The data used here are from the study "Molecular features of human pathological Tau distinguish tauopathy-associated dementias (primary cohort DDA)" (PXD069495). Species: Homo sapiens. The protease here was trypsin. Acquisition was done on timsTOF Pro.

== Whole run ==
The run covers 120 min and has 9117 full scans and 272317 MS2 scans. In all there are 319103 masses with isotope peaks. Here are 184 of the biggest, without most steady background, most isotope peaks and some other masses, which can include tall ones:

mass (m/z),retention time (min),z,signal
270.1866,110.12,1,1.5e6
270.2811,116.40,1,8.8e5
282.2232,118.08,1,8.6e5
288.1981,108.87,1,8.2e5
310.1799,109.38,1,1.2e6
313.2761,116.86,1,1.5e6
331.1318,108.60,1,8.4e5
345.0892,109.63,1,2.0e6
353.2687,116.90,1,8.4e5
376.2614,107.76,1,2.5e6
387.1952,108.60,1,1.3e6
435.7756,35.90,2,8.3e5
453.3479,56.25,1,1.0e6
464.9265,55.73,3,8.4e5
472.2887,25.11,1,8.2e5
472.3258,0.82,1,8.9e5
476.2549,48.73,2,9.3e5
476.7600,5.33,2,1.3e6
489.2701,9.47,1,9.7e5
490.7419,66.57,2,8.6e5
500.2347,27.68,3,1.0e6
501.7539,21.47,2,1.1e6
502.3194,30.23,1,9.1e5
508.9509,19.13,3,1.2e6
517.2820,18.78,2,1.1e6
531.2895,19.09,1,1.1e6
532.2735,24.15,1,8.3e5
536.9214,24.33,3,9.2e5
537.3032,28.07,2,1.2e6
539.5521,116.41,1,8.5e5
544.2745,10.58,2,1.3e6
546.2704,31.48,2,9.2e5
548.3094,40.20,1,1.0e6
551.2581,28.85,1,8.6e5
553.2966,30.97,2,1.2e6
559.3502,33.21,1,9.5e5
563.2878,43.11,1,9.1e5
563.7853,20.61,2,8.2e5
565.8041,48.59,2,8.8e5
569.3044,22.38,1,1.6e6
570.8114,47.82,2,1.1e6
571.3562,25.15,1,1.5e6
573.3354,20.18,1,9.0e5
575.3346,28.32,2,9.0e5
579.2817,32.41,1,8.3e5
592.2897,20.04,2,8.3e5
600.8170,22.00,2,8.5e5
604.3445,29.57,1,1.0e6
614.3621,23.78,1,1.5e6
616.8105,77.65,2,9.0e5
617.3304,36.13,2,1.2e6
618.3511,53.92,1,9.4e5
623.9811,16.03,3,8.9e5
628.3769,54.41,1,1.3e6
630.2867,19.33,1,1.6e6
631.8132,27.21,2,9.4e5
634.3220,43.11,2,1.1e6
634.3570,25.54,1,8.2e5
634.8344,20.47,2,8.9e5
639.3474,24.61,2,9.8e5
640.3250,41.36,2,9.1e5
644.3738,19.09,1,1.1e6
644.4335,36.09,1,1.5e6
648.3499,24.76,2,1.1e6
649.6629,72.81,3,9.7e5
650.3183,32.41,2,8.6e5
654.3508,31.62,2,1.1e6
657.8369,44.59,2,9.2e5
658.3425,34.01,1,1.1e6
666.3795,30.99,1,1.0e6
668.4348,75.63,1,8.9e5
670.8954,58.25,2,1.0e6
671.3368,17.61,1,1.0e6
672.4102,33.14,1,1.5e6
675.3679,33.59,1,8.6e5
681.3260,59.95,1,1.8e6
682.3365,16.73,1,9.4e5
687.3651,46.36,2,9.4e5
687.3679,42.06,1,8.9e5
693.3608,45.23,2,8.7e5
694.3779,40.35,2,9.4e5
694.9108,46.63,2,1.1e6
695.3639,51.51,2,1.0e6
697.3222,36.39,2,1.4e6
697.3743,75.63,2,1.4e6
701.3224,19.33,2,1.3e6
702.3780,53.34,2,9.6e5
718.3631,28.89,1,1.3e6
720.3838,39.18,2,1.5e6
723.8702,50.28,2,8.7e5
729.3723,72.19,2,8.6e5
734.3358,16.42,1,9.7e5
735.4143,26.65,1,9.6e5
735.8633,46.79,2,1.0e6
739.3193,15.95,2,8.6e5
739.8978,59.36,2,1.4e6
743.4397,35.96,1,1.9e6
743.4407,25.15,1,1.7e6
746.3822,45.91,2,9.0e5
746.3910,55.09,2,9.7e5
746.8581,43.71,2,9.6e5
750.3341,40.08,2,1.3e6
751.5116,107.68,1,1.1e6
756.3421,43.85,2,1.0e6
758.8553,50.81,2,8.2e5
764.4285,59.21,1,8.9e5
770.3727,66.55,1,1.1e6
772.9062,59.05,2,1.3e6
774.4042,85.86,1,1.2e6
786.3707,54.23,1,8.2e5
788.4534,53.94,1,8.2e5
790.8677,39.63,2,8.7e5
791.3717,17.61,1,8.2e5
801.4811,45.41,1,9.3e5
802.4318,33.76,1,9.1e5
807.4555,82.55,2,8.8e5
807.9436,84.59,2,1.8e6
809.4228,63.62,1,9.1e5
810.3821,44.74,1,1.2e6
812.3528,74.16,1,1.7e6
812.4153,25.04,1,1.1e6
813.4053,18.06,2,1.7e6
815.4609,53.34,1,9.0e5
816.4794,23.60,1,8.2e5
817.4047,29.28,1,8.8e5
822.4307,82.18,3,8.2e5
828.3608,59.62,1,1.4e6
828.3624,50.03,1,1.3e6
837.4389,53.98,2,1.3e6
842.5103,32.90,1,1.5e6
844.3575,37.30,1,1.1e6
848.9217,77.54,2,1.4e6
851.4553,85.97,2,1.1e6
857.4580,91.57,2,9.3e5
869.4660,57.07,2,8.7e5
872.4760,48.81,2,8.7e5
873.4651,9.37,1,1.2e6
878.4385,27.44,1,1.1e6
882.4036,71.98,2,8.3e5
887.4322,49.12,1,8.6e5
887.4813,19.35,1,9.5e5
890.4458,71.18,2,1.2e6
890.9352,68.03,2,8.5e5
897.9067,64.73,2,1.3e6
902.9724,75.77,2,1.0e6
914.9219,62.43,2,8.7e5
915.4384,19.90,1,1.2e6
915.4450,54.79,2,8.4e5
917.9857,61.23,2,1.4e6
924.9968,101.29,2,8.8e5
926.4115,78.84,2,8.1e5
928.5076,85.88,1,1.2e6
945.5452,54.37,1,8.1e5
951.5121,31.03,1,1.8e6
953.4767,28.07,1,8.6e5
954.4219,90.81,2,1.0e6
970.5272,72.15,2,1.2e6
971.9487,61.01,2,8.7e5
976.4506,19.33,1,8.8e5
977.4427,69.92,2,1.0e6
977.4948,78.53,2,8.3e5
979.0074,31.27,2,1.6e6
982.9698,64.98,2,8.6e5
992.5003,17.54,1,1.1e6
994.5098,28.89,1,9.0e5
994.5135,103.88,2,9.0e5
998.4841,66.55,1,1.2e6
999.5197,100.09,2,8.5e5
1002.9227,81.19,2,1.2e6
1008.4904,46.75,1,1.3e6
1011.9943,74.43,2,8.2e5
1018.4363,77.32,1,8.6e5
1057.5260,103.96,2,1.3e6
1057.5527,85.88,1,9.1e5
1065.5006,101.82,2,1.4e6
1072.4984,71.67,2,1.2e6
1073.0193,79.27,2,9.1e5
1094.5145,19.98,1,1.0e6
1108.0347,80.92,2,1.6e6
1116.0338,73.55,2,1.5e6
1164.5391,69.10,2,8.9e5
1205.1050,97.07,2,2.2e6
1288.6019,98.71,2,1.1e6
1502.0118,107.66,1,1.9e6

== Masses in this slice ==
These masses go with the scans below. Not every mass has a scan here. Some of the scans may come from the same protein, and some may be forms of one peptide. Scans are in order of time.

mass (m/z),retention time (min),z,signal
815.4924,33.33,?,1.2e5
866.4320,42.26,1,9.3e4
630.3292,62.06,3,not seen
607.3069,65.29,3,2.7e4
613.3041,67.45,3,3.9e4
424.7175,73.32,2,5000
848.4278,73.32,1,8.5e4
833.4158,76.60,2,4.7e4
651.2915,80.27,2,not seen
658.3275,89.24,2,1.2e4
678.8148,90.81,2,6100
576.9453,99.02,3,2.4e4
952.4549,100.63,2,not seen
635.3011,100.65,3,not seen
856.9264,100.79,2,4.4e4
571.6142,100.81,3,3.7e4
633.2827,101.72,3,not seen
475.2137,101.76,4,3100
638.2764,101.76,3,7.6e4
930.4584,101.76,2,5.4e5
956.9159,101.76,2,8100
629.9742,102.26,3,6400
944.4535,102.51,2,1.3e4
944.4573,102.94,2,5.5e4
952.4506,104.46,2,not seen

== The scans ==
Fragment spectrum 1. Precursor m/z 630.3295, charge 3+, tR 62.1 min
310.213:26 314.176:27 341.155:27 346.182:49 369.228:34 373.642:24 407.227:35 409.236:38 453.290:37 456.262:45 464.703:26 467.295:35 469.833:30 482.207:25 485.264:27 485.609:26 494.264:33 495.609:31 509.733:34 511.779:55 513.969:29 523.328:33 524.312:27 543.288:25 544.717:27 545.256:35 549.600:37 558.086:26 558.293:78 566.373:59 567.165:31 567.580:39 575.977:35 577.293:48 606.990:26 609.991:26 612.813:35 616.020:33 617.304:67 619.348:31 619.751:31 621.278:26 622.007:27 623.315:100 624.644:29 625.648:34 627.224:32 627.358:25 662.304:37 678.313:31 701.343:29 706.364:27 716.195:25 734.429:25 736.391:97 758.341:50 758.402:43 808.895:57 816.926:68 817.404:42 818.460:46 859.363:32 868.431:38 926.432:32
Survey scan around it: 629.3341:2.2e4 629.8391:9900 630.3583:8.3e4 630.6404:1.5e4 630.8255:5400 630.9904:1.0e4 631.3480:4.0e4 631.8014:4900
Assignment: AGKPVIC[+71.0371]AT[-18.0106]QMLESM[+15.9949]IK
Probability correct: 0.85
Could also be: none found
Labelled peaks: {"y3": 407.23, "y4": 494.26, "y5": 623.32, "y6": 736.39, "y11 2+": 662.30, "y14 2+": 816.93, "b5": 453.29, "b6": 566.37, "b10 2+": 511.78, "b11 2+": 577.29, "precursor-NH3 3+": 624.64, "int PVI": 310.21}

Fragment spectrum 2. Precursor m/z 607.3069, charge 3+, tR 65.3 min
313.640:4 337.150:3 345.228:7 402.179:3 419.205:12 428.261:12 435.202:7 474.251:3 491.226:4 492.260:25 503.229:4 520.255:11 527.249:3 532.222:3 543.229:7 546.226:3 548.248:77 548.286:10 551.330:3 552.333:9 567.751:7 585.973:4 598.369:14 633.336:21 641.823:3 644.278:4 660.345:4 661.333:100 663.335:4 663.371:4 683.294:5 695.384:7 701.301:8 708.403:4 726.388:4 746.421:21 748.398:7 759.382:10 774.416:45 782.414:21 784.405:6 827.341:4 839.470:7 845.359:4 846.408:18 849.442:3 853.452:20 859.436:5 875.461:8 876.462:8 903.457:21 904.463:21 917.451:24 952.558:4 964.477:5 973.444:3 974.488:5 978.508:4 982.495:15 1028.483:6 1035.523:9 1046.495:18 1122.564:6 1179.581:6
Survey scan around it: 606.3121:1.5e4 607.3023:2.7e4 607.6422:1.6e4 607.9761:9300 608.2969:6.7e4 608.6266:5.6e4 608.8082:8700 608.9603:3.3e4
Assignment: RFDEILEASD[-18.0106]GIM[+15.9949]VAR
Probability correct: 0.75
Could also be: RFDEILEAS[-18.0106]DGIM[+15.9949]VAR [0.10]
Same sequence; the site is what is uncertain.
Labelled peaks (first sequence): {"y3": 345.23, "y4": 492.26, "y7": 759.38, "y8": 846.41, "y9": 917.45, "y10": 1046.50, "b3": 419.21, "b4": 548.25, "b5": 661.33, "b6": 774.42, "b7": 903.46, "b8": 974.49, "y4-CH4SO": 428.26, "y4-H2O": 474.25, "y6-CH4SO": 598.37, "y7-CH4SO": 695.38, "y8-CH4SO": 782.41, "y9-CH4SO": 853.45, "y10-CH4SO": 982.50, "y10-H2O": 1028.48, "b3-NH3": 402.18, "a4": 520.26, "a5": 633.34, "a6": 746.42, "a7": 875.46, "precursor-CH4SO 3+": 585.97, "a7 isotope": 876.46, "b7 isotope": 904.46}

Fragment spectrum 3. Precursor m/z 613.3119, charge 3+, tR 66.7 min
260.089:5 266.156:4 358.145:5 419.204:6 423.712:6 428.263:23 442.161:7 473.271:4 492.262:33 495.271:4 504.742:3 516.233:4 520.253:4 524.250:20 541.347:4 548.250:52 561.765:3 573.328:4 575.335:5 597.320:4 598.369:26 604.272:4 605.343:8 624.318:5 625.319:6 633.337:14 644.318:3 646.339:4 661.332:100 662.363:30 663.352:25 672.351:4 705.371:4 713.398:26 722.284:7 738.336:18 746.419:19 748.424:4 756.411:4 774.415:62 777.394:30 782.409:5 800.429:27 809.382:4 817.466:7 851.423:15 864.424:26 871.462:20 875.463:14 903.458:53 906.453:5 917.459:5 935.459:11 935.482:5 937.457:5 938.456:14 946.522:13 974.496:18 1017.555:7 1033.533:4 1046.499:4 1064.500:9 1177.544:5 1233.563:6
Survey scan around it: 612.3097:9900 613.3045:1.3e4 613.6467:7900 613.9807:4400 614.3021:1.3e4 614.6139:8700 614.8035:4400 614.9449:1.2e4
Assignment: RFDEILEASDGIM[+15.9949]VAR
Probability correct: 0.99
Could also be: none found
Labelled peaks: {"y4": 492.26, "y5": 605.34, "y6": 662.36, "y7": 777.39, "y8": 864.42, "y9": 935.46, "y10": 1064.50, "b3": 419.20, "b4": 548.25, "b5": 661.33, "b6": 774.42, "b7": 903.46, "b8": 974.50, "b11": 1233.56, "y4-CH4SO": 428.26, "y5-CH4SO": 541.35, "y6-CH4SO": 598.37, "y7-CH4SO": 713.40, "y8-CH4SO": 800.43, "y8-H2O 2+": 423.71, "y9-CH4SO": 871.46, "y9-H2O": 917.46, "y10-H2O": 1046.50, "y10-NH3 2+": 524.25, "b6-H2O": 756.41, "b13-H2O 2+": 738.34, "a4": 520.25, "a5": 633.34, "a6": 746.42, "a7": 875.46, "int SDG": 260.09}

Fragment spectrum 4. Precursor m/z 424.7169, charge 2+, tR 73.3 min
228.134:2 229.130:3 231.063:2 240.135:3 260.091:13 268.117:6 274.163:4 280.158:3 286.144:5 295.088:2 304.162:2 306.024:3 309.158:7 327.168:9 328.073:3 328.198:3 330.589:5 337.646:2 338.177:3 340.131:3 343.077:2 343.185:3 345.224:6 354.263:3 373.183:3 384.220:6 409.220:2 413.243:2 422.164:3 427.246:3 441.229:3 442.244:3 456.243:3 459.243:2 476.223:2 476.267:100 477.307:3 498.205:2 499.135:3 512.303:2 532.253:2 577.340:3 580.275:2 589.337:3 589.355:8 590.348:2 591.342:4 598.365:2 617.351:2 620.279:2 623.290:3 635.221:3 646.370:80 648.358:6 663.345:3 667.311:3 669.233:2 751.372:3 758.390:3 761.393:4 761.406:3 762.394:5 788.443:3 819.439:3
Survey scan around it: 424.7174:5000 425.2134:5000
Assignment: SDGIMVAR
Probability correct: 0.99
Could also be: none found
Labelled peaks: {"y3": 345.22, "y4": 476.27, "y5": 589.36, "y6": 646.37, "y7": 761.39, "b3": 260.09, "y2-NH3": 229.13, "y3-NH3": 328.20, "y4-NH3": 459.24}

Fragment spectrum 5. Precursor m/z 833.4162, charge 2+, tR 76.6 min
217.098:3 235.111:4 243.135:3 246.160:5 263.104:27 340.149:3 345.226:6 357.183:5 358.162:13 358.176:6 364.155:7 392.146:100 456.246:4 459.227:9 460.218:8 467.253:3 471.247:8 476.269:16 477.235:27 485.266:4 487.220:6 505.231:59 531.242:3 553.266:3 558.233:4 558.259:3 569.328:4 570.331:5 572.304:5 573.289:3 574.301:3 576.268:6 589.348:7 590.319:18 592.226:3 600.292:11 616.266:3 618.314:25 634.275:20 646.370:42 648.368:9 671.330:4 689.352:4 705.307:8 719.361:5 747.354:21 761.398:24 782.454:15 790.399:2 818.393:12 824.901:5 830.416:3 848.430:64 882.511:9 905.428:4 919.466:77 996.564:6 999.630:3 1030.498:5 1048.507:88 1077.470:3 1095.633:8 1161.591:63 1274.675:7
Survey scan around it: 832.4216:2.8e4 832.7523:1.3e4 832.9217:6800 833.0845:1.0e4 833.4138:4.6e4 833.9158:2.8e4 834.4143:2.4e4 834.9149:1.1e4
Relative to scan 4, the neutral mass is about 817.40 Da heavier. The peaks in common include scan 4's y3, y4, y5, y6 and y7. Moved by the same mass: that scan's b3 to 1077.47 (b10 here).
Assignment: FDEILEASDGIMVAR
Probability correct: 0.99
Could also be: none found
Labelled peaks: {"y2": 246.16, "y3": 345.23, "y4": 476.27, "y5": 589.35, "y6": 646.37, "y7": 761.40, "y8": 848.43, "y9": 919.47, "y10": 1048.51, "y11": 1161.59, "y12": 1274.68, "b2": 263.10, "b3": 392.15, "b4": 505.23, "b5": 618.31, "b6": 747.35, "b7": 818.39, "b8": 905.43, "b10": 1077.47, "y8-H2O": 830.42, "y10-H2O": 1030.50, "b4-H2O": 487.22, "a2": 235.11, "a3": 364.16, "a4": 477.24, "a5": 590.32, "a6": 719.36, "a7": 790.40, "precursor-NH3 2+": 824.90, "int EI": 243.14, "int DEI-H2O": 340.15, "int DEI": 358.16, "int DEIL": 471.25}

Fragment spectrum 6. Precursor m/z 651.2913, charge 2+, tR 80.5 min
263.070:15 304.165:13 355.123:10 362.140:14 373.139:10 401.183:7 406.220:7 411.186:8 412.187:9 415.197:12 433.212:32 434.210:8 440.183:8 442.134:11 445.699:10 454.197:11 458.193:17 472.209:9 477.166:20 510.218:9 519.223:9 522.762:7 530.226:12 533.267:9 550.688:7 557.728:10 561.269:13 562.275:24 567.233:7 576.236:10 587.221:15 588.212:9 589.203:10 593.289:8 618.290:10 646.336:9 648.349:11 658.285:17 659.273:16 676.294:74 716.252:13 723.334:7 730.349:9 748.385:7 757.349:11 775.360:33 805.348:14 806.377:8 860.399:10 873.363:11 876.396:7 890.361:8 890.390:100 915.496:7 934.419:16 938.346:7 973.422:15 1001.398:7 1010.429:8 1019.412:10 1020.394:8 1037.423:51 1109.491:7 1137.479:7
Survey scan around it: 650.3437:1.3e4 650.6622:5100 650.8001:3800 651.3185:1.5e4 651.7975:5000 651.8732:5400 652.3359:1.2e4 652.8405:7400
Assignment: FGVEQDVDM[+15.9949]VF
Probability correct: 0.99
Could also be: none found
Labelled peaks: {"y3": 412.19, "b3": 304.17, "b4": 433.21, "b5": 561.27, "b6": 676.29, "b7": 775.36, "b8": 890.39, "b9": 1037.42, "y8-CH4SO": 934.42, "y10-NH3": 1137.48, "b4-H2O": 415.20, "b6-H2O": 658.29, "b6-NH3": 659.27, "b7-H2O": 757.35, "b8-NH3": 873.36, "b9-CH4SO": 973.42, "b9-H2O": 1019.41, "b9-NH3": 1020.39, "int DM[+15.9949]": 263.07, "int VDM[+15.9949]": 362.14, "int DVDM[+15.9949]": 477.17}

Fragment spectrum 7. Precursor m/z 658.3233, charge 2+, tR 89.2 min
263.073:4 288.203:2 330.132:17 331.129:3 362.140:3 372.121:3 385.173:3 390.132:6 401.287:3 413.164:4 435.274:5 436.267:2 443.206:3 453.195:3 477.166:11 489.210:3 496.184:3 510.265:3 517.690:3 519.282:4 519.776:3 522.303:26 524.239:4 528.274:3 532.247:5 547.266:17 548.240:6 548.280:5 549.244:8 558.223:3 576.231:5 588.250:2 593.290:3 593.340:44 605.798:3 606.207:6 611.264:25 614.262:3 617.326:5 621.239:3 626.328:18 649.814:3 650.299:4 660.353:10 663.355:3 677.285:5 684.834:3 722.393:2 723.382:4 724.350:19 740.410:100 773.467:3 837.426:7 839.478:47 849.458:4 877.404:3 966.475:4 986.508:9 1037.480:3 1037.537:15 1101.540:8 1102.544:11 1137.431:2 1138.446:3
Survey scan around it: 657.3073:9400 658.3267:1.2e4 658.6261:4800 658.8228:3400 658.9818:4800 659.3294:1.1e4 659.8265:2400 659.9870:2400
Assignment: DVDM[+15.9949]VFASFIR
Probability correct: 0.99
Could also be: none found
Labelled peaks: {"y2": 288.20, "y3": 435.27, "y4": 522.30, "y5": 593.34, "y6": 740.41, "y7": 839.48, "y8": 986.51, "y9": 1101.54, "b3": 330.13, "b4": 477.17, "b5": 576.23, "y6-H2O": 722.39, "y6-NH3": 723.38, "y9-CH4SO": 1037.54, "b4-CH4SO": 413.16, "b5-H2O": 558.22, "a5": 548.24, "precursor-NH3 2+": 649.81, "int VDM[+15.9949]": 362.14, "y9 isotope": 1102.54}

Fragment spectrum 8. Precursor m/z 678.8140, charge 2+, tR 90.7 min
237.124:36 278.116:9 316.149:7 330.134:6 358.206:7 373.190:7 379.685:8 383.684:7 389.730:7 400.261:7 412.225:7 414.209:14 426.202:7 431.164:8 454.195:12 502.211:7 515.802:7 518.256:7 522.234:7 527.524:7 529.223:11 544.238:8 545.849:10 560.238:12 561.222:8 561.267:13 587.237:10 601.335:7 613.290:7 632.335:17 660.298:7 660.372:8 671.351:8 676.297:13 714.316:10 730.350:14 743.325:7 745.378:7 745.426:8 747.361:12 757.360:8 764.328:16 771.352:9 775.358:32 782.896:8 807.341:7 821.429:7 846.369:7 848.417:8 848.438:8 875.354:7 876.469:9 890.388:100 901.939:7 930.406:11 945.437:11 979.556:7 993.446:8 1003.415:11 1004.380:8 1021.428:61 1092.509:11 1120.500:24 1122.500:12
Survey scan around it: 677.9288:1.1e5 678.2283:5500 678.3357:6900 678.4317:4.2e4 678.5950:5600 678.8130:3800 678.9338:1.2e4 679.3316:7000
Relative to scan 6, the neutral mass is about 55.05 Da heavier. The peaks in common include that scan's b5, b6, b7 and b8.
Assignment: FGVEQDVDMVFA
Probability correct: 0.99
Could also be: none found
Labelled peaks: {"y2": 237.12, "b5": 561.27, "b6": 676.30, "b7": 775.36, "b8": 890.39, "b9": 1021.43, "b10": 1120.50, "b5-NH3": 544.24, "b7-H2O": 757.36, "b9-H2O": 1003.42, "a10": 1092.51}

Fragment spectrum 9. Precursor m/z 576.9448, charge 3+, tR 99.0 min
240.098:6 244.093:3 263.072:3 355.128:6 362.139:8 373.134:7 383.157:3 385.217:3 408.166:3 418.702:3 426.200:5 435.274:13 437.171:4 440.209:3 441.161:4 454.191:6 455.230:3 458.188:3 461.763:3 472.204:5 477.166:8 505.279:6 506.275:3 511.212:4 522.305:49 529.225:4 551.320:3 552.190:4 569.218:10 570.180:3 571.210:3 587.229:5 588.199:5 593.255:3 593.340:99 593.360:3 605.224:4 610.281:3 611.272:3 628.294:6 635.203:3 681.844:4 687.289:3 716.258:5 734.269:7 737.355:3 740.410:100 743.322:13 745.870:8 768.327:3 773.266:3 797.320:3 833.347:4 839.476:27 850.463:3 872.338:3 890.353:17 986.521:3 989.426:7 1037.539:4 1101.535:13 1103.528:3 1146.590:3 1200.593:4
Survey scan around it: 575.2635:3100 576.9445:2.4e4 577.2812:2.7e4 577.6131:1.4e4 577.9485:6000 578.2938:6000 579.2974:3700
Against scan 7, this peptide measures about 413.18 Da heavier. Shared peaks include that scan's y3, y4, y5, y6, y7, y8 and y9. Moved by the same mass: that scan's b3 to 743.32 (b7 here), b4 to 890.35 (b8 here), b5 to 989.43 (b9 here).
Assignment: GVEQDVDM[+15.9949]VFASFIR
Probability correct: 0.99
Could also be: none found
Labelled peaks: {"y3": 435.27, "y4": 522.31, "y5": 593.34, "y6": 740.41, "y7": 839.48, "y8": 986.52, "y9": 1101.54, "y10": 1200.59, "b5": 529.23, "b6": 628.29, "b7": 743.32, "b8": 890.35, "b9": 989.43, "y4-NH3": 505.28, "y9-CH4SO": 1037.54, "b5-H2O": 511.21, "b6-H2O": 610.28, "b6-NH3": 611.27, "b8-H2O": 872.34, "int QD": 244.09, "int DM[+15.9949]": 263.07, "int VDM[+15.9949]": 362.14, "int EQD": 373.13, "int QDVD": 458.19, "int VEQD": 472.20, "int DVDM[+15.9949]": 477.17}

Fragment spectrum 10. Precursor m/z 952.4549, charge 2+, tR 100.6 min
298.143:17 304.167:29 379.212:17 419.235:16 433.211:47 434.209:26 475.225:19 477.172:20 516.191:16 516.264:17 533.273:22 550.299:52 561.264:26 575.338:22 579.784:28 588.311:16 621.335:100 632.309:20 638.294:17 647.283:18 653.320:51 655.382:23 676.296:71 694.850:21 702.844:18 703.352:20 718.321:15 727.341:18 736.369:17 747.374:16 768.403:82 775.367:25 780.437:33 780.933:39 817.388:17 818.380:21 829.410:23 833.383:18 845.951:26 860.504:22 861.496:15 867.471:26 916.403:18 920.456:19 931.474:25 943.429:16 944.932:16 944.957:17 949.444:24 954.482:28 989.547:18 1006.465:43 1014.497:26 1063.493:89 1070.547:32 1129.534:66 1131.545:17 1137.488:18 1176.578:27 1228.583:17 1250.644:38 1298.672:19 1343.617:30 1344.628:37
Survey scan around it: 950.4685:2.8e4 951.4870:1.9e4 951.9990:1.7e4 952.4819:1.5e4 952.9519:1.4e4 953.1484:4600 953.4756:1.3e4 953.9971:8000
Compared with scan 6, this peptide measures about 602.33 Da heavier. Shared peaks include that scan's b3, b4, b5, b6 and b7. Moved by the same mass: that scan's y3 to 1014.50 (y8 here).
Assignment: FGVEQDVDM[+15.9949]VFAS[+27.9949]FIR
Probability correct: 0.85
Could also be: none found
Labelled peaks: {"y4": 550.30, "y5": 621.34, "y6": 768.40, "y7": 867.47, "y8": 1014.50, "y9": 1129.53, "y10": 1228.58, "y11": 1343.62, "b3": 304.17, "b4": 433.21, "b5": 561.26, "b6": 676.30, "b7": 775.37, "y4-NH3": 533.27, "y12-H2O 2+": 727.34, "precursor-H2O 2+": 943.43, "y11 isotope": 1344.63}

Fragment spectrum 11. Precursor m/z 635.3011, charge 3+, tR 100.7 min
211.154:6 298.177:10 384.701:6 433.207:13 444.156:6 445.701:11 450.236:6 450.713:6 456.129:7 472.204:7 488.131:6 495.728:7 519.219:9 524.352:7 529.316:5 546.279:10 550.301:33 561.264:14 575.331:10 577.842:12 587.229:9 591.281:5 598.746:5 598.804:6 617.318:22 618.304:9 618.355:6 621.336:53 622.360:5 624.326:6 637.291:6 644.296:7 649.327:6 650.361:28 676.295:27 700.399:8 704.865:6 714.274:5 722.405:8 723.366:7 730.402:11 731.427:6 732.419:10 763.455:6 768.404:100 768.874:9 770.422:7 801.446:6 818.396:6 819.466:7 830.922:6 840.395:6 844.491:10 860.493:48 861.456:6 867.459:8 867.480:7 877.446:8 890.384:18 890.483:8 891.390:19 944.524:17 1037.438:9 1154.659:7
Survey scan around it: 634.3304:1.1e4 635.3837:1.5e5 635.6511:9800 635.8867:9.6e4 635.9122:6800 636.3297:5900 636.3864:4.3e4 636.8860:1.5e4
The same neutral mass as scan 10, at another charge and at about the same time. Shared peaks include that scan's b4, b5, b6, y4, y5, y6 and y7.
Assignment: FGVEQDVDM[+15.9949]VFAS[+27.9949]FIR
Probability correct: 0.85
Could also be: none found
Labelled peaks: {"y4": 550.30, "y5": 621.34, "y6": 768.40, "y6 2+": 384.70, "y7": 867.48, "b4": 433.21, "b5": 561.26, "b6": 676.30, "b8": 890.38, "b9": 1037.44, "int VEQD": 472.20, "b8 isotope": 891.39}

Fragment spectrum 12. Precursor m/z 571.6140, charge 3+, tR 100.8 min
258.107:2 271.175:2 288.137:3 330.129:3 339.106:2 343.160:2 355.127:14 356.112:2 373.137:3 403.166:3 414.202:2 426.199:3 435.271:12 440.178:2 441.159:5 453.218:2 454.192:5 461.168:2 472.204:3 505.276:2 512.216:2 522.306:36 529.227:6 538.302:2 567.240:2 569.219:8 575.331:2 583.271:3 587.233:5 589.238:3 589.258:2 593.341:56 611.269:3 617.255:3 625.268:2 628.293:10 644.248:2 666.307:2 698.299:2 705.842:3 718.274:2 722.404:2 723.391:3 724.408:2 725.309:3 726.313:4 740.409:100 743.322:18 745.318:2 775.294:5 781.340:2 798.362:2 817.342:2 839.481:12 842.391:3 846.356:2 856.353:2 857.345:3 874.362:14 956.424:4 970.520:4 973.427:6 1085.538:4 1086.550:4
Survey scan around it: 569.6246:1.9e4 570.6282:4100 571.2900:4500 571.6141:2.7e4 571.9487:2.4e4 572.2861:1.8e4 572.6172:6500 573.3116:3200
Relative to scan 9, the neutral mass is about 15.99 Da lighter. Shared peaks include scan 9's b5, b6, b7, y3, y4, y5, y6 and y7. Moved by the same mass: that scan's b8 to 874.36, b9 to 973.43, y8 to 970.52, y9 to 1085.54.
Assignment: GVEQDVDMVFASFIR
Probability correct: 0.99
Could also be: none found
Labelled peaks: {"y3": 435.27, "y4": 522.31, "y5": 593.34, "y6": 740.41, "y7": 839.48, "y8": 970.52, "y9": 1085.54, "b4": 414.20, "b5": 529.23, "b6": 628.29, "b7": 743.32, "b8": 874.36, "b9": 973.43, "y2-NH3": 271.18, "y4-NH3": 505.28, "y5-H2O": 575.33, "y6-H2O": 722.40, "y6-NH3": 723.39, "y12-NH3 2+": 705.84, "b6-NH3": 611.27, "b7-H2O": 725.31, "b8-H2O": 856.35, "b8-NH3": 857.35, "int EQ": 258.11, "int DVD": 330.13, "int QDV": 343.16, "int EQD-H2O": 355.13, "int EQD": 373.14, "int DVDM": 461.17, "int VEQD": 472.20, "y9 isotope": 1086.55}

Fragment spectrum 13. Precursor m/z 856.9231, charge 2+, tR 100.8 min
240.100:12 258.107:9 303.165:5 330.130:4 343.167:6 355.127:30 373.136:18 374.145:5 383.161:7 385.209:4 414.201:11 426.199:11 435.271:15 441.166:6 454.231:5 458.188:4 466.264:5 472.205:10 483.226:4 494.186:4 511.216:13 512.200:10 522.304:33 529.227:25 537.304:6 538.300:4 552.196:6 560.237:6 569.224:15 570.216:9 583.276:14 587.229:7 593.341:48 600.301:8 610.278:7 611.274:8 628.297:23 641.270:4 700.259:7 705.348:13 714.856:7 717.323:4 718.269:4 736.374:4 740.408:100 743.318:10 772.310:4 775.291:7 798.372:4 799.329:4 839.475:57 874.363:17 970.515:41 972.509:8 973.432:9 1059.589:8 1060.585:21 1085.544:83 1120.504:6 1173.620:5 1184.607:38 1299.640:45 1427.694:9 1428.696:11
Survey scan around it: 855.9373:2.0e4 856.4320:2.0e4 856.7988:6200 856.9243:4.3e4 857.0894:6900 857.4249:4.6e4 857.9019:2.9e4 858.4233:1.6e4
Same neutral mass as scan 12, at another charge and at about the same time. Recurring here: scan 12's b9, y3, y4, y5, y6, y7, y8 and y9.
Assignment: GVEQDVDMVFASFIR
Probability correct: 0.99
Could also be: none found
Labelled peaks: {"y3": 435.27, "y4": 522.30, "y5": 593.34, "y6": 740.41, "y7": 839.48, "y8": 970.52, "y9": 1085.54, "y10": 1184.61, "y11": 1299.64, "y12": 1427.69, "b4": 414.20, "b5": 529.23, "b6": 628.30, "b7": 743.32, "b8": 874.36, "b9": 973.43, "b10": 1120.50, "y12-H2O 2+": 705.35, "b5-H2O": 511.22, "b5-NH3": 512.20, "b6-H2O": 610.28, "b6-NH3": 611.27, "a6": 600.30, "int EQ-H2O": 240.10, "int EQ": 258.11, "int DVD": 330.13, "int EQD-H2O": 355.13, "int EQD": 373.14, "int QDVD": 458.19, "int VEQD": 472.21, "y12 isotope": 1428.70}

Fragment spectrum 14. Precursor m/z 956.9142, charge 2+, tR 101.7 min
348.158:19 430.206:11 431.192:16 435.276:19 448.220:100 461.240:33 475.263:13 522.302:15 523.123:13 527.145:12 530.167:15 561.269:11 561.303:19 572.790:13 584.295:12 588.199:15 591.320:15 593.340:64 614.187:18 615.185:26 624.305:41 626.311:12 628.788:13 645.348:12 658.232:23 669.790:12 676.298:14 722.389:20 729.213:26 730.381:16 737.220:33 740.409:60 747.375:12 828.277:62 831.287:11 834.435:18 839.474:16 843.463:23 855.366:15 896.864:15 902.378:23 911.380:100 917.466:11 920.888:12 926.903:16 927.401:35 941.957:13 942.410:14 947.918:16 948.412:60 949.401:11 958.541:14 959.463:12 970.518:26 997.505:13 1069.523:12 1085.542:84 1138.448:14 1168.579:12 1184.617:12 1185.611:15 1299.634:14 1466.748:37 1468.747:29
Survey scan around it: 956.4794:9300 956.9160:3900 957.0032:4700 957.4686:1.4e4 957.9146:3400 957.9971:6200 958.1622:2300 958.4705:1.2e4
Against scan 13, the neutral mass is about 199.98 Da heavier. The peaks in common include scan 13's y4, y5, y6, y7, y8, y9, y10 and y11. Moved by the same mass: scan 13's b4 to 614.19 (b5 here), b5 to 729.21 (b6 here), b6 to 828.28 (b7 here).
Assignment: FGVEQDVDMVFASFIR, carrying an iron(III) ion in place of three protons (+52.911 Da) at an undetermined site
Probability correct: 0.90
Could also be: none found
Labelled peaks: {"y3": 435.28, "y4": 522.30, "y5": 593.34, "y6": 740.41, "y7": 839.47, "y8": 970.52, "y9": 1085.54, "y10": 1184.62, "y11": 1299.63, "b5": 614.19, "b6": 729.21, "b7": 828.28, "y6-H2O": 722.39, "y10-NH3 2+": 584.30, "precursor-H2O 2+": 947.92, "precursor-NH3 2+": 948.41, "y10 isotope": 1185.61}

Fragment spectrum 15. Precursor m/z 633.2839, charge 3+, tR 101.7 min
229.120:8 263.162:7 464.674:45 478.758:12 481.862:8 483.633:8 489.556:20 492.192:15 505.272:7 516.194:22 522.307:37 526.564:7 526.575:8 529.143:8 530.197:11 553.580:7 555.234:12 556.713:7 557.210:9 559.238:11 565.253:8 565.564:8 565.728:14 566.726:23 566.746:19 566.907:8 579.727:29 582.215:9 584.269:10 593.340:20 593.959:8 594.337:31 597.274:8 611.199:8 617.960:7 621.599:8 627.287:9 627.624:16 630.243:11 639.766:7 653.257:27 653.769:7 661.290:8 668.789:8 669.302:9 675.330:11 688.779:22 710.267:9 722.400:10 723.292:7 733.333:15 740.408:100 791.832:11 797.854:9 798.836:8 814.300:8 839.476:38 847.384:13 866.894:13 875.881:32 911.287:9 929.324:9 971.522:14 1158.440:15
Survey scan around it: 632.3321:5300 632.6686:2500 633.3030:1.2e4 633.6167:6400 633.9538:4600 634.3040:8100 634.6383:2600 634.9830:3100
Against scan 14, this peptide measures about 14.98 Da lighter. Shared peaks include scan 14's y4, y5, y6 and y7.
Assignment: FGVEQDVDMVFASFIR, carrying a calcium ion in place of two protons (+37.947 Da) at an undetermined site
Probability correct: 0.90
Could also be: none found
Labelled peaks: {"y4": 522.31, "y5": 593.34, "y6": 740.41, "y7": 839.48, "y11 2+": 669.30, "y12 2+": 733.33, "y13 2+": 797.85, "y14 2+": 847.38, "y14 3+": 565.25, "y15 2+": 875.88, "y15 3+": 584.27, "b10": 1158.44, "y4-NH3": 505.27, "y6-H2O": 722.40, "y15-H2O 2+": 866.89, "precursor-H2O 3+": 627.29, "precursor-H2O 3+ isotope": 627.62}

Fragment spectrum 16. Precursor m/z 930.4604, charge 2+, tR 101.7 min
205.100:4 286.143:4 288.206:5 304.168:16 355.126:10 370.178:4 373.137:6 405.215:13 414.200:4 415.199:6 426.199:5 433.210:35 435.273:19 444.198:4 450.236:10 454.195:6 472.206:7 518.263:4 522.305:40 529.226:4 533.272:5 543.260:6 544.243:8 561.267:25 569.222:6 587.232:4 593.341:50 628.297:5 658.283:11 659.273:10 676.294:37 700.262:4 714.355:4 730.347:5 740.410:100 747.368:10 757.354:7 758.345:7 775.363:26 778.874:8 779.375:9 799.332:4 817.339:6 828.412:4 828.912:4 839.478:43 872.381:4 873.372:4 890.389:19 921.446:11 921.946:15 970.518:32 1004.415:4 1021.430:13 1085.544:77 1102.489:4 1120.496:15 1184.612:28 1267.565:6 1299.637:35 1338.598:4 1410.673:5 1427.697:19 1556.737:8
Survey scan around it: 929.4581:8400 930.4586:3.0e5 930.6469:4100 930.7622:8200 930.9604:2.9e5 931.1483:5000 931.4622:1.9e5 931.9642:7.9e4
Relative to scan 15, the neutral mass is about 37.92 Da lighter. Recurring here: that scan's y4, y5, y6 and y7. Moved by the same mass, divided by the ion's charge: that scan's b10 to 1120.50, y12 2+ to 714.36, y13 2+ to 778.87, y14 2+ to 828.41.
Assignment: FGVEQDVDMVFASFIR
Probability correct: 0.98
Could also be: none found
Labelled peaks: {"y2": 288.21, "y3": 435.27, "y4": 522.31, "y5": 593.34, "y6": 740.41, "y7": 839.48, "y8": 970.52, "y9": 1085.54, "y10": 1184.61, "y11": 1299.64, "y12": 1427.70, "y12 2+": 714.36, "y13": 1556.74, "y13 2+": 778.87, "y14 2+": 828.41, "b2": 205.10, "b3": 304.17, "b4": 433.21, "b5": 561.27, "b6": 676.29, "b7": 775.36, "b8": 890.39, "b9": 1021.43, "b10": 1120.50, "b11": 1267.57, "b12": 1338.60, "y12-NH3": 1410.67, "b4-H2O": 415.20, "b5-H2O": 543.26, "b5-NH3": 544.24, "b6-H2O": 658.28, "b6-NH3": 659.27, "b7-H2O": 757.35, "b7-NH3": 758.35, "b8-H2O": 872.38, "b8-NH3": 873.37, "b9-NH3": 1004.42, "b10-H2O": 1102.49, "a4": 405.22, "a5": 533.27, "a7": 747.37, "precursor-H2O 2+": 921.45, "precursor-NH3 2+": 921.95, "int GVE": 286.14, "int EQD-H2O": 355.13, "int EQD": 373.14, "int GVEQ": 414.20, "int VEQD": 472.21, "y13 2+ isotope": 779.38, "y14 2+ isotope": 828.91}

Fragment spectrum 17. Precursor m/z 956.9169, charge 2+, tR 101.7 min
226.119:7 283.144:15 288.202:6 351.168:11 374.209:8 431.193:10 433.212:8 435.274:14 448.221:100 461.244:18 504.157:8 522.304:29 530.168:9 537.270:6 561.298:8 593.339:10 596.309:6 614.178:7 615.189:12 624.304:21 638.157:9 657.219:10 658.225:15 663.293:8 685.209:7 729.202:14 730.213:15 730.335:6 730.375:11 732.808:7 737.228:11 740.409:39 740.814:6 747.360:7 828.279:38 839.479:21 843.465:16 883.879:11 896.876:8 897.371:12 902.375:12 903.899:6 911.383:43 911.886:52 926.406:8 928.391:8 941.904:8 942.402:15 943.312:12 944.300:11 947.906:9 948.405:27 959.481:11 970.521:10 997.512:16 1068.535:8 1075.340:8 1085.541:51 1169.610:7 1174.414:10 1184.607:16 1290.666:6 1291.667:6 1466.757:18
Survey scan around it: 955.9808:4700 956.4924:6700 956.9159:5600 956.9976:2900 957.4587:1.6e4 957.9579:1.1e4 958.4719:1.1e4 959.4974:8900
Same precursor as scan 14 and at about the same time. A modification may sit on another residue here, which would move the fragments between the two sites. Shared peaks include scan 14's y3, y4, y5, y6, y7, y8, y9 and y10.
Assignment: FGVEQDVDMVFASFIR, carrying an iron(III) ion in place of three protons (+52.911 Da) at an undetermined site
Probability correct: 0.90
Could also be: none found
Labelled peaks: {"y2": 288.20, "y3": 435.27, "y4": 522.30, "y5": 593.34, "y6": 740.41, "y7": 839.48, "y8": 970.52, "y9": 1085.54, "y10": 1184.61, "y12 2+": 740.81, "b4": 433.21, "b6": 729.20, "b7": 828.28, "b8": 943.31, "y9-NH3": 1068.54, "precursor-H2O 2+": 947.91, "precursor-NH3 2+": 948.41}

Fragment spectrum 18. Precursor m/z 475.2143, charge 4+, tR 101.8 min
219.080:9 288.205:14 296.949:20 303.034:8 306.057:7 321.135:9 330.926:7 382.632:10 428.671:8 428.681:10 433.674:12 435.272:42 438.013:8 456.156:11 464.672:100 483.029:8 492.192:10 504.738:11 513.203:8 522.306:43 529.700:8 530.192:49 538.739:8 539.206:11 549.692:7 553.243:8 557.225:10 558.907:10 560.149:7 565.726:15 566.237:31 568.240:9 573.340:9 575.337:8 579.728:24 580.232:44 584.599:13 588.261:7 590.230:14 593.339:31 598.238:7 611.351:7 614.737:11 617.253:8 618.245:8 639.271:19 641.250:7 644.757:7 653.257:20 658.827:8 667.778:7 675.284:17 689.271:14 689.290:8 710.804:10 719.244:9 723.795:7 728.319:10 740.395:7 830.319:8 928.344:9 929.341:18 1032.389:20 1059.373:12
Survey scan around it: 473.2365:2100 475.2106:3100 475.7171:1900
Assignment: FGVEQDVDMVFASFIR, carrying a calcium ion in place of two protons (+37.947 Da) at an undetermined site
Probability correct: 0.40
Could also be: none found
Labelled peaks: {"y2": 288.21, "y3": 435.27, "y4": 522.31, "y5": 593.34, "y6": 740.40, "b8": 928.34, "b9": 1059.37, "y5-H2O": 575.34}

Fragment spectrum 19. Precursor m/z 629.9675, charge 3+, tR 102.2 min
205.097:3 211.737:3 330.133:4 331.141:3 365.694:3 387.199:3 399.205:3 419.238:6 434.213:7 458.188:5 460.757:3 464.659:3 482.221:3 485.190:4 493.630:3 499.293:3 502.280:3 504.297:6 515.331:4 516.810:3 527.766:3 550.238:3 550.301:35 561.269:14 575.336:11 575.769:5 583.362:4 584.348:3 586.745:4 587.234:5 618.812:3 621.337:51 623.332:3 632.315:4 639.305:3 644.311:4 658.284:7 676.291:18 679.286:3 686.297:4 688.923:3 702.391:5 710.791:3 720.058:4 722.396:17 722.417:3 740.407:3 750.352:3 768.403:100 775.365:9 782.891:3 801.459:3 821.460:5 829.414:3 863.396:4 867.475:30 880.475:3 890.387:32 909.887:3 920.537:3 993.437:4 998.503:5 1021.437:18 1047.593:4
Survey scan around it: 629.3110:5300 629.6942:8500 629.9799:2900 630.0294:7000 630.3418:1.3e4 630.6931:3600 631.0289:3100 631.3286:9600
Compared with scan 11, the neutral mass is about 16.00 Da lighter. Recurring here: that scan's b5, b6, b8, y4, y5, y6 and y7. Moved by the same mass: that scan's b9 to 1021.44.
Assignment: FGVEQDVDMVFAS[+27.9949]FIR
Probability correct: 0.85
Could also be: none found
Labelled peaks: {"y4": 550.30, "y5": 621.34, "y6": 768.40, "y7": 867.48, "y8": 998.50, "b2": 205.10, "b5": 561.27, "b6": 676.29, "b7": 775.37, "b8": 890.39, "b9": 1021.44, "b6-H2O": 658.28, "a9": 993.44, "int DVD": 330.13, "int QDVD": 458.19}

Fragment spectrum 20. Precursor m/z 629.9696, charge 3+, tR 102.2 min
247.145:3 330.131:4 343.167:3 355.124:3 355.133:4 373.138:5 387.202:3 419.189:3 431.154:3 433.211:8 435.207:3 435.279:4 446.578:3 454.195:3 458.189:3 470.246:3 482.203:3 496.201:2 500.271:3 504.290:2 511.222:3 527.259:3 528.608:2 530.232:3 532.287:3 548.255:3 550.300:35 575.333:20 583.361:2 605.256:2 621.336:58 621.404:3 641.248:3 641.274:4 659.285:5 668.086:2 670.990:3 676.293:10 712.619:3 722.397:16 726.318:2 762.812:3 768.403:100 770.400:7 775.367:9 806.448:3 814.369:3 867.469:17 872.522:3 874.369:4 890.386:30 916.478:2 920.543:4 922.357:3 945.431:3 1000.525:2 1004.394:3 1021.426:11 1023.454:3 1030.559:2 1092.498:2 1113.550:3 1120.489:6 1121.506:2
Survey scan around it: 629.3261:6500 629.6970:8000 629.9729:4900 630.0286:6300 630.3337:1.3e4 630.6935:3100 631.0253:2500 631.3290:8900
The same precursor as scan 19 and at about the same time. Recurring here: scan 19's b6, b7, b8, b9, y4, y5, y6 and y7.
Assignment: FGVEQDVDMVFAS[+27.9949]FIR
Probability correct: 0.90
Could also be: none found
Labelled peaks: {"y3": 435.28, "y4": 550.30, "y5": 621.34, "y6": 768.40, "y7": 867.47, "y9": 1113.55, "b4": 433.21, "b6": 676.29, "b7": 775.37, "b8": 890.39, "b9": 1021.43, "b10": 1120.49, "y4-H2O": 532.29, "b9-NH3": 1004.39, "a10": 1092.50, "int VF": 247.15, "int DVD": 330.13, "int EQD-H2O": 355.12, "int EQD": 373.14, "int QDVD": 458.19}

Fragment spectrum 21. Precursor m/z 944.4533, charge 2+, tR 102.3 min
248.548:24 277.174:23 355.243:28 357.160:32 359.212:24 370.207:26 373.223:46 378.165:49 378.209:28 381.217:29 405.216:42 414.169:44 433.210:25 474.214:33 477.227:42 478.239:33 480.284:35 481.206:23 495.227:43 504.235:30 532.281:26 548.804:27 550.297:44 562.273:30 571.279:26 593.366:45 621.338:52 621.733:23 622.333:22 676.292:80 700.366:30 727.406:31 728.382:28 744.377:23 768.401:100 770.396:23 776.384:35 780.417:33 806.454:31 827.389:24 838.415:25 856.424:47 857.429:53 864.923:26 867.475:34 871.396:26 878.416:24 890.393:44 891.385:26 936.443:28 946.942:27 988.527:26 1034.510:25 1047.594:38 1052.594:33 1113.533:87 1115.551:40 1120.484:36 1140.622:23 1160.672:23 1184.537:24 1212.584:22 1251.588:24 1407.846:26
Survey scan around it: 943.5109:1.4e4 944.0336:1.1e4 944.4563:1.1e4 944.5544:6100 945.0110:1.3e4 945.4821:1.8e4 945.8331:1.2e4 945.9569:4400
The same neutral mass as scan 20, at another charge and at about the same time. The peaks in common include scan 20's b6, b8, b10, y4, y5, y6, y7 and y9.
Assignment: FGVEQDVDMVFAS[+27.9949]FIR
Probability correct: 0.85
Could also be: none found
Labelled peaks: {"y4": 550.30, "y5": 621.34, "y6": 768.40, "y7": 867.48, "y9": 1113.53, "b4": 433.21, "b6": 676.29, "b8": 890.39, "b10": 1120.48, "y4-H2O": 532.28, "int FAS[+27.9949]F": 481.21}

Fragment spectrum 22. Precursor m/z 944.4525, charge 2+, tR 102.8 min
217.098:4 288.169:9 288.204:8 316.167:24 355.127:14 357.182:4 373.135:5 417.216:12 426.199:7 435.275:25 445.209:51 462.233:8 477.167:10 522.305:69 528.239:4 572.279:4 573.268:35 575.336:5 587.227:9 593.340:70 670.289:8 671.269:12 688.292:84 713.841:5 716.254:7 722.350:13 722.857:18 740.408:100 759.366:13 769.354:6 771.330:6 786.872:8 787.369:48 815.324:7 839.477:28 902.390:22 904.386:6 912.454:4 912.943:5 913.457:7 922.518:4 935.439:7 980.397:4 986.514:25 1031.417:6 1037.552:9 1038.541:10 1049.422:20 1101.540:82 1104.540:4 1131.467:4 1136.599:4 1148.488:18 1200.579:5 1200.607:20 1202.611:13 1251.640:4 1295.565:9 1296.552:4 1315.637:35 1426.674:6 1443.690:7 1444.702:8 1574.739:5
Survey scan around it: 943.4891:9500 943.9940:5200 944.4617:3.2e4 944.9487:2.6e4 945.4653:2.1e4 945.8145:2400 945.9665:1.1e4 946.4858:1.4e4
Assignment: [+27.9949]-FGVEQDVDMVFASFIR
Probability correct: 0.30
Could also be: none found
Labelled peaks: {"y2": 288.20, "y3": 435.28, "y4": 522.31, "y5": 593.34, "y6": 740.41, "y7": 839.48, "b9": 1049.42, "b10": 1148.49, "b11": 1295.57, "y5-H2O": 575.34, "b9-H2O": 1031.42, "b10-NH3": 1131.47, "precursor-H2O 2+": 935.44, "int EQD-H2O": 355.13, "int EQD": 373.14, "int VDMV": 445.21}

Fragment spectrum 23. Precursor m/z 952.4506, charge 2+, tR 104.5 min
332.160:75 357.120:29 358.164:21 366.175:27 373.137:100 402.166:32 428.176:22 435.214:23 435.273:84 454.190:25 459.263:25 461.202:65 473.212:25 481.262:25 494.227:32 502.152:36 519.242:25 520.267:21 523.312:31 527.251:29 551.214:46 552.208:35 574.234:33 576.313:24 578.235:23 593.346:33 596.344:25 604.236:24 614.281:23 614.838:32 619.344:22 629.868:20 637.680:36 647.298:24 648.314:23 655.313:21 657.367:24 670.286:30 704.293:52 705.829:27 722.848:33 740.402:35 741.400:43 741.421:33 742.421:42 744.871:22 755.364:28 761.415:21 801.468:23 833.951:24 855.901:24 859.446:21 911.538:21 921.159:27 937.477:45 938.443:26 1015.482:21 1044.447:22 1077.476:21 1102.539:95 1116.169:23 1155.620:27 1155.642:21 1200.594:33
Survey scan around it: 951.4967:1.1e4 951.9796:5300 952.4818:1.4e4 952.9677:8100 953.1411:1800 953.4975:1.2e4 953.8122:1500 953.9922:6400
Assignment: [+27.9949]-FGVEQDVDM[+15.9949]VFASFIR
Probability correct: 0.40
Could also be: none found
Labelled peaks: {"y3": 435.27, "y5": 593.35, "y6": 740.40, "y10": 1200.59, "b3": 332.16, "b4": 461.20, "b6": 704.29, "y5-NH3": 576.31, "y15-H2O 2+": 855.90, "int EQD": 373.14}

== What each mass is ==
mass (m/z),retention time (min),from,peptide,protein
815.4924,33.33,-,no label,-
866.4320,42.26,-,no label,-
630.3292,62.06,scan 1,AGKPVIC[+71.0371]AT[-18.0106]QMLESM[+15.9949]IK,PKM
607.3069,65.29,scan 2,RFDEILEASD[-18.0106]GIM[+15.9949]VAR (site uncertain),PKM
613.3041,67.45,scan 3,RFDEILEASDGIM[+15.9949]VAR,PKM
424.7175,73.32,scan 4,SDGIMVAR,PKM (or a close relative)
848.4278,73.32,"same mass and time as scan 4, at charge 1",SDGIMVAR,PKM (or a close relative)
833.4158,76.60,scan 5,FDEILEASDGIMVAR,PKM
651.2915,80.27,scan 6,FGVEQDVDM[+15.9949]VF,PKM
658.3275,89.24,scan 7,DVDM[+15.9949]VFASFIR,PKM
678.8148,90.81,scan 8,FGVEQDVDMVFA,PKM
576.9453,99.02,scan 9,GVEQDVDM[+15.9949]VFASFIR,PKM
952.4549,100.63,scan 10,FGVEQDVDM[+15.9949]VFAS[+27.9949]FIR,PKM
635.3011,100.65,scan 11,FGVEQDVDM[+15.9949]VFAS[+27.9949]FIR,PKM
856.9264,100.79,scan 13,GVEQDVDMVFASFIR,PKM
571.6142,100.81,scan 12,GVEQDVDMVFASFIR,PKM
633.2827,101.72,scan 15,FGVEQDVDMVFASFIR + a calcium ion in place of two protons (+37.947 Da) (site open),PKM
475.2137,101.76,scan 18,FGVEQDVDMVFASFIR with a calcium ion in place of two protons (+37.947 Da) (unlocalised) (only a guess),"PKM, if the peptide is right"
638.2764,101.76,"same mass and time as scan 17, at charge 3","FGVEQDVDMVFASFIR, carrying an iron(III) ion in place of three protons (+52.911 Da) at an undetermined site",PKM
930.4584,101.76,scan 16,FGVEQDVDMVFASFIR,PKM
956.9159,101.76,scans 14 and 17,"FGVEQDVDMVFASFIR plus an iron(III) ion in place of three protons (+52.911 Da), site not determined",PKM
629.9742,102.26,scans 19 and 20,FGVEQDVDMVFAS[+27.9949]FIR,PKM
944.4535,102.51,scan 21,FGVEQDVDMVFAS[+27.9949]FIR,PKM
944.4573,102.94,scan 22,[+27.9949]-FGVEQDVDMVFASFIR (only a guess),"PKM, if the peptide is right"
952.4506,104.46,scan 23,[+27.9949]-FGVEQDVDM[+15.9949]VFASFIR (only a guess),"PKM, if the peptide is right"

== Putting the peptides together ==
- Scans 1, 2, 3, 4, 5, 6, 7, 8, 9, 10, 11, 12, 13, 14, 15, 16, 17, 19, 20 and 21: 9 peptides of Pyruvate kinase PKM (PKM, P14618). These scans cover residues 231-246, 279-294 and 320-336 of its 531 residues. 1 of the peptides could also come from a close relative. Scans 18, 22 and 23 may belong here too.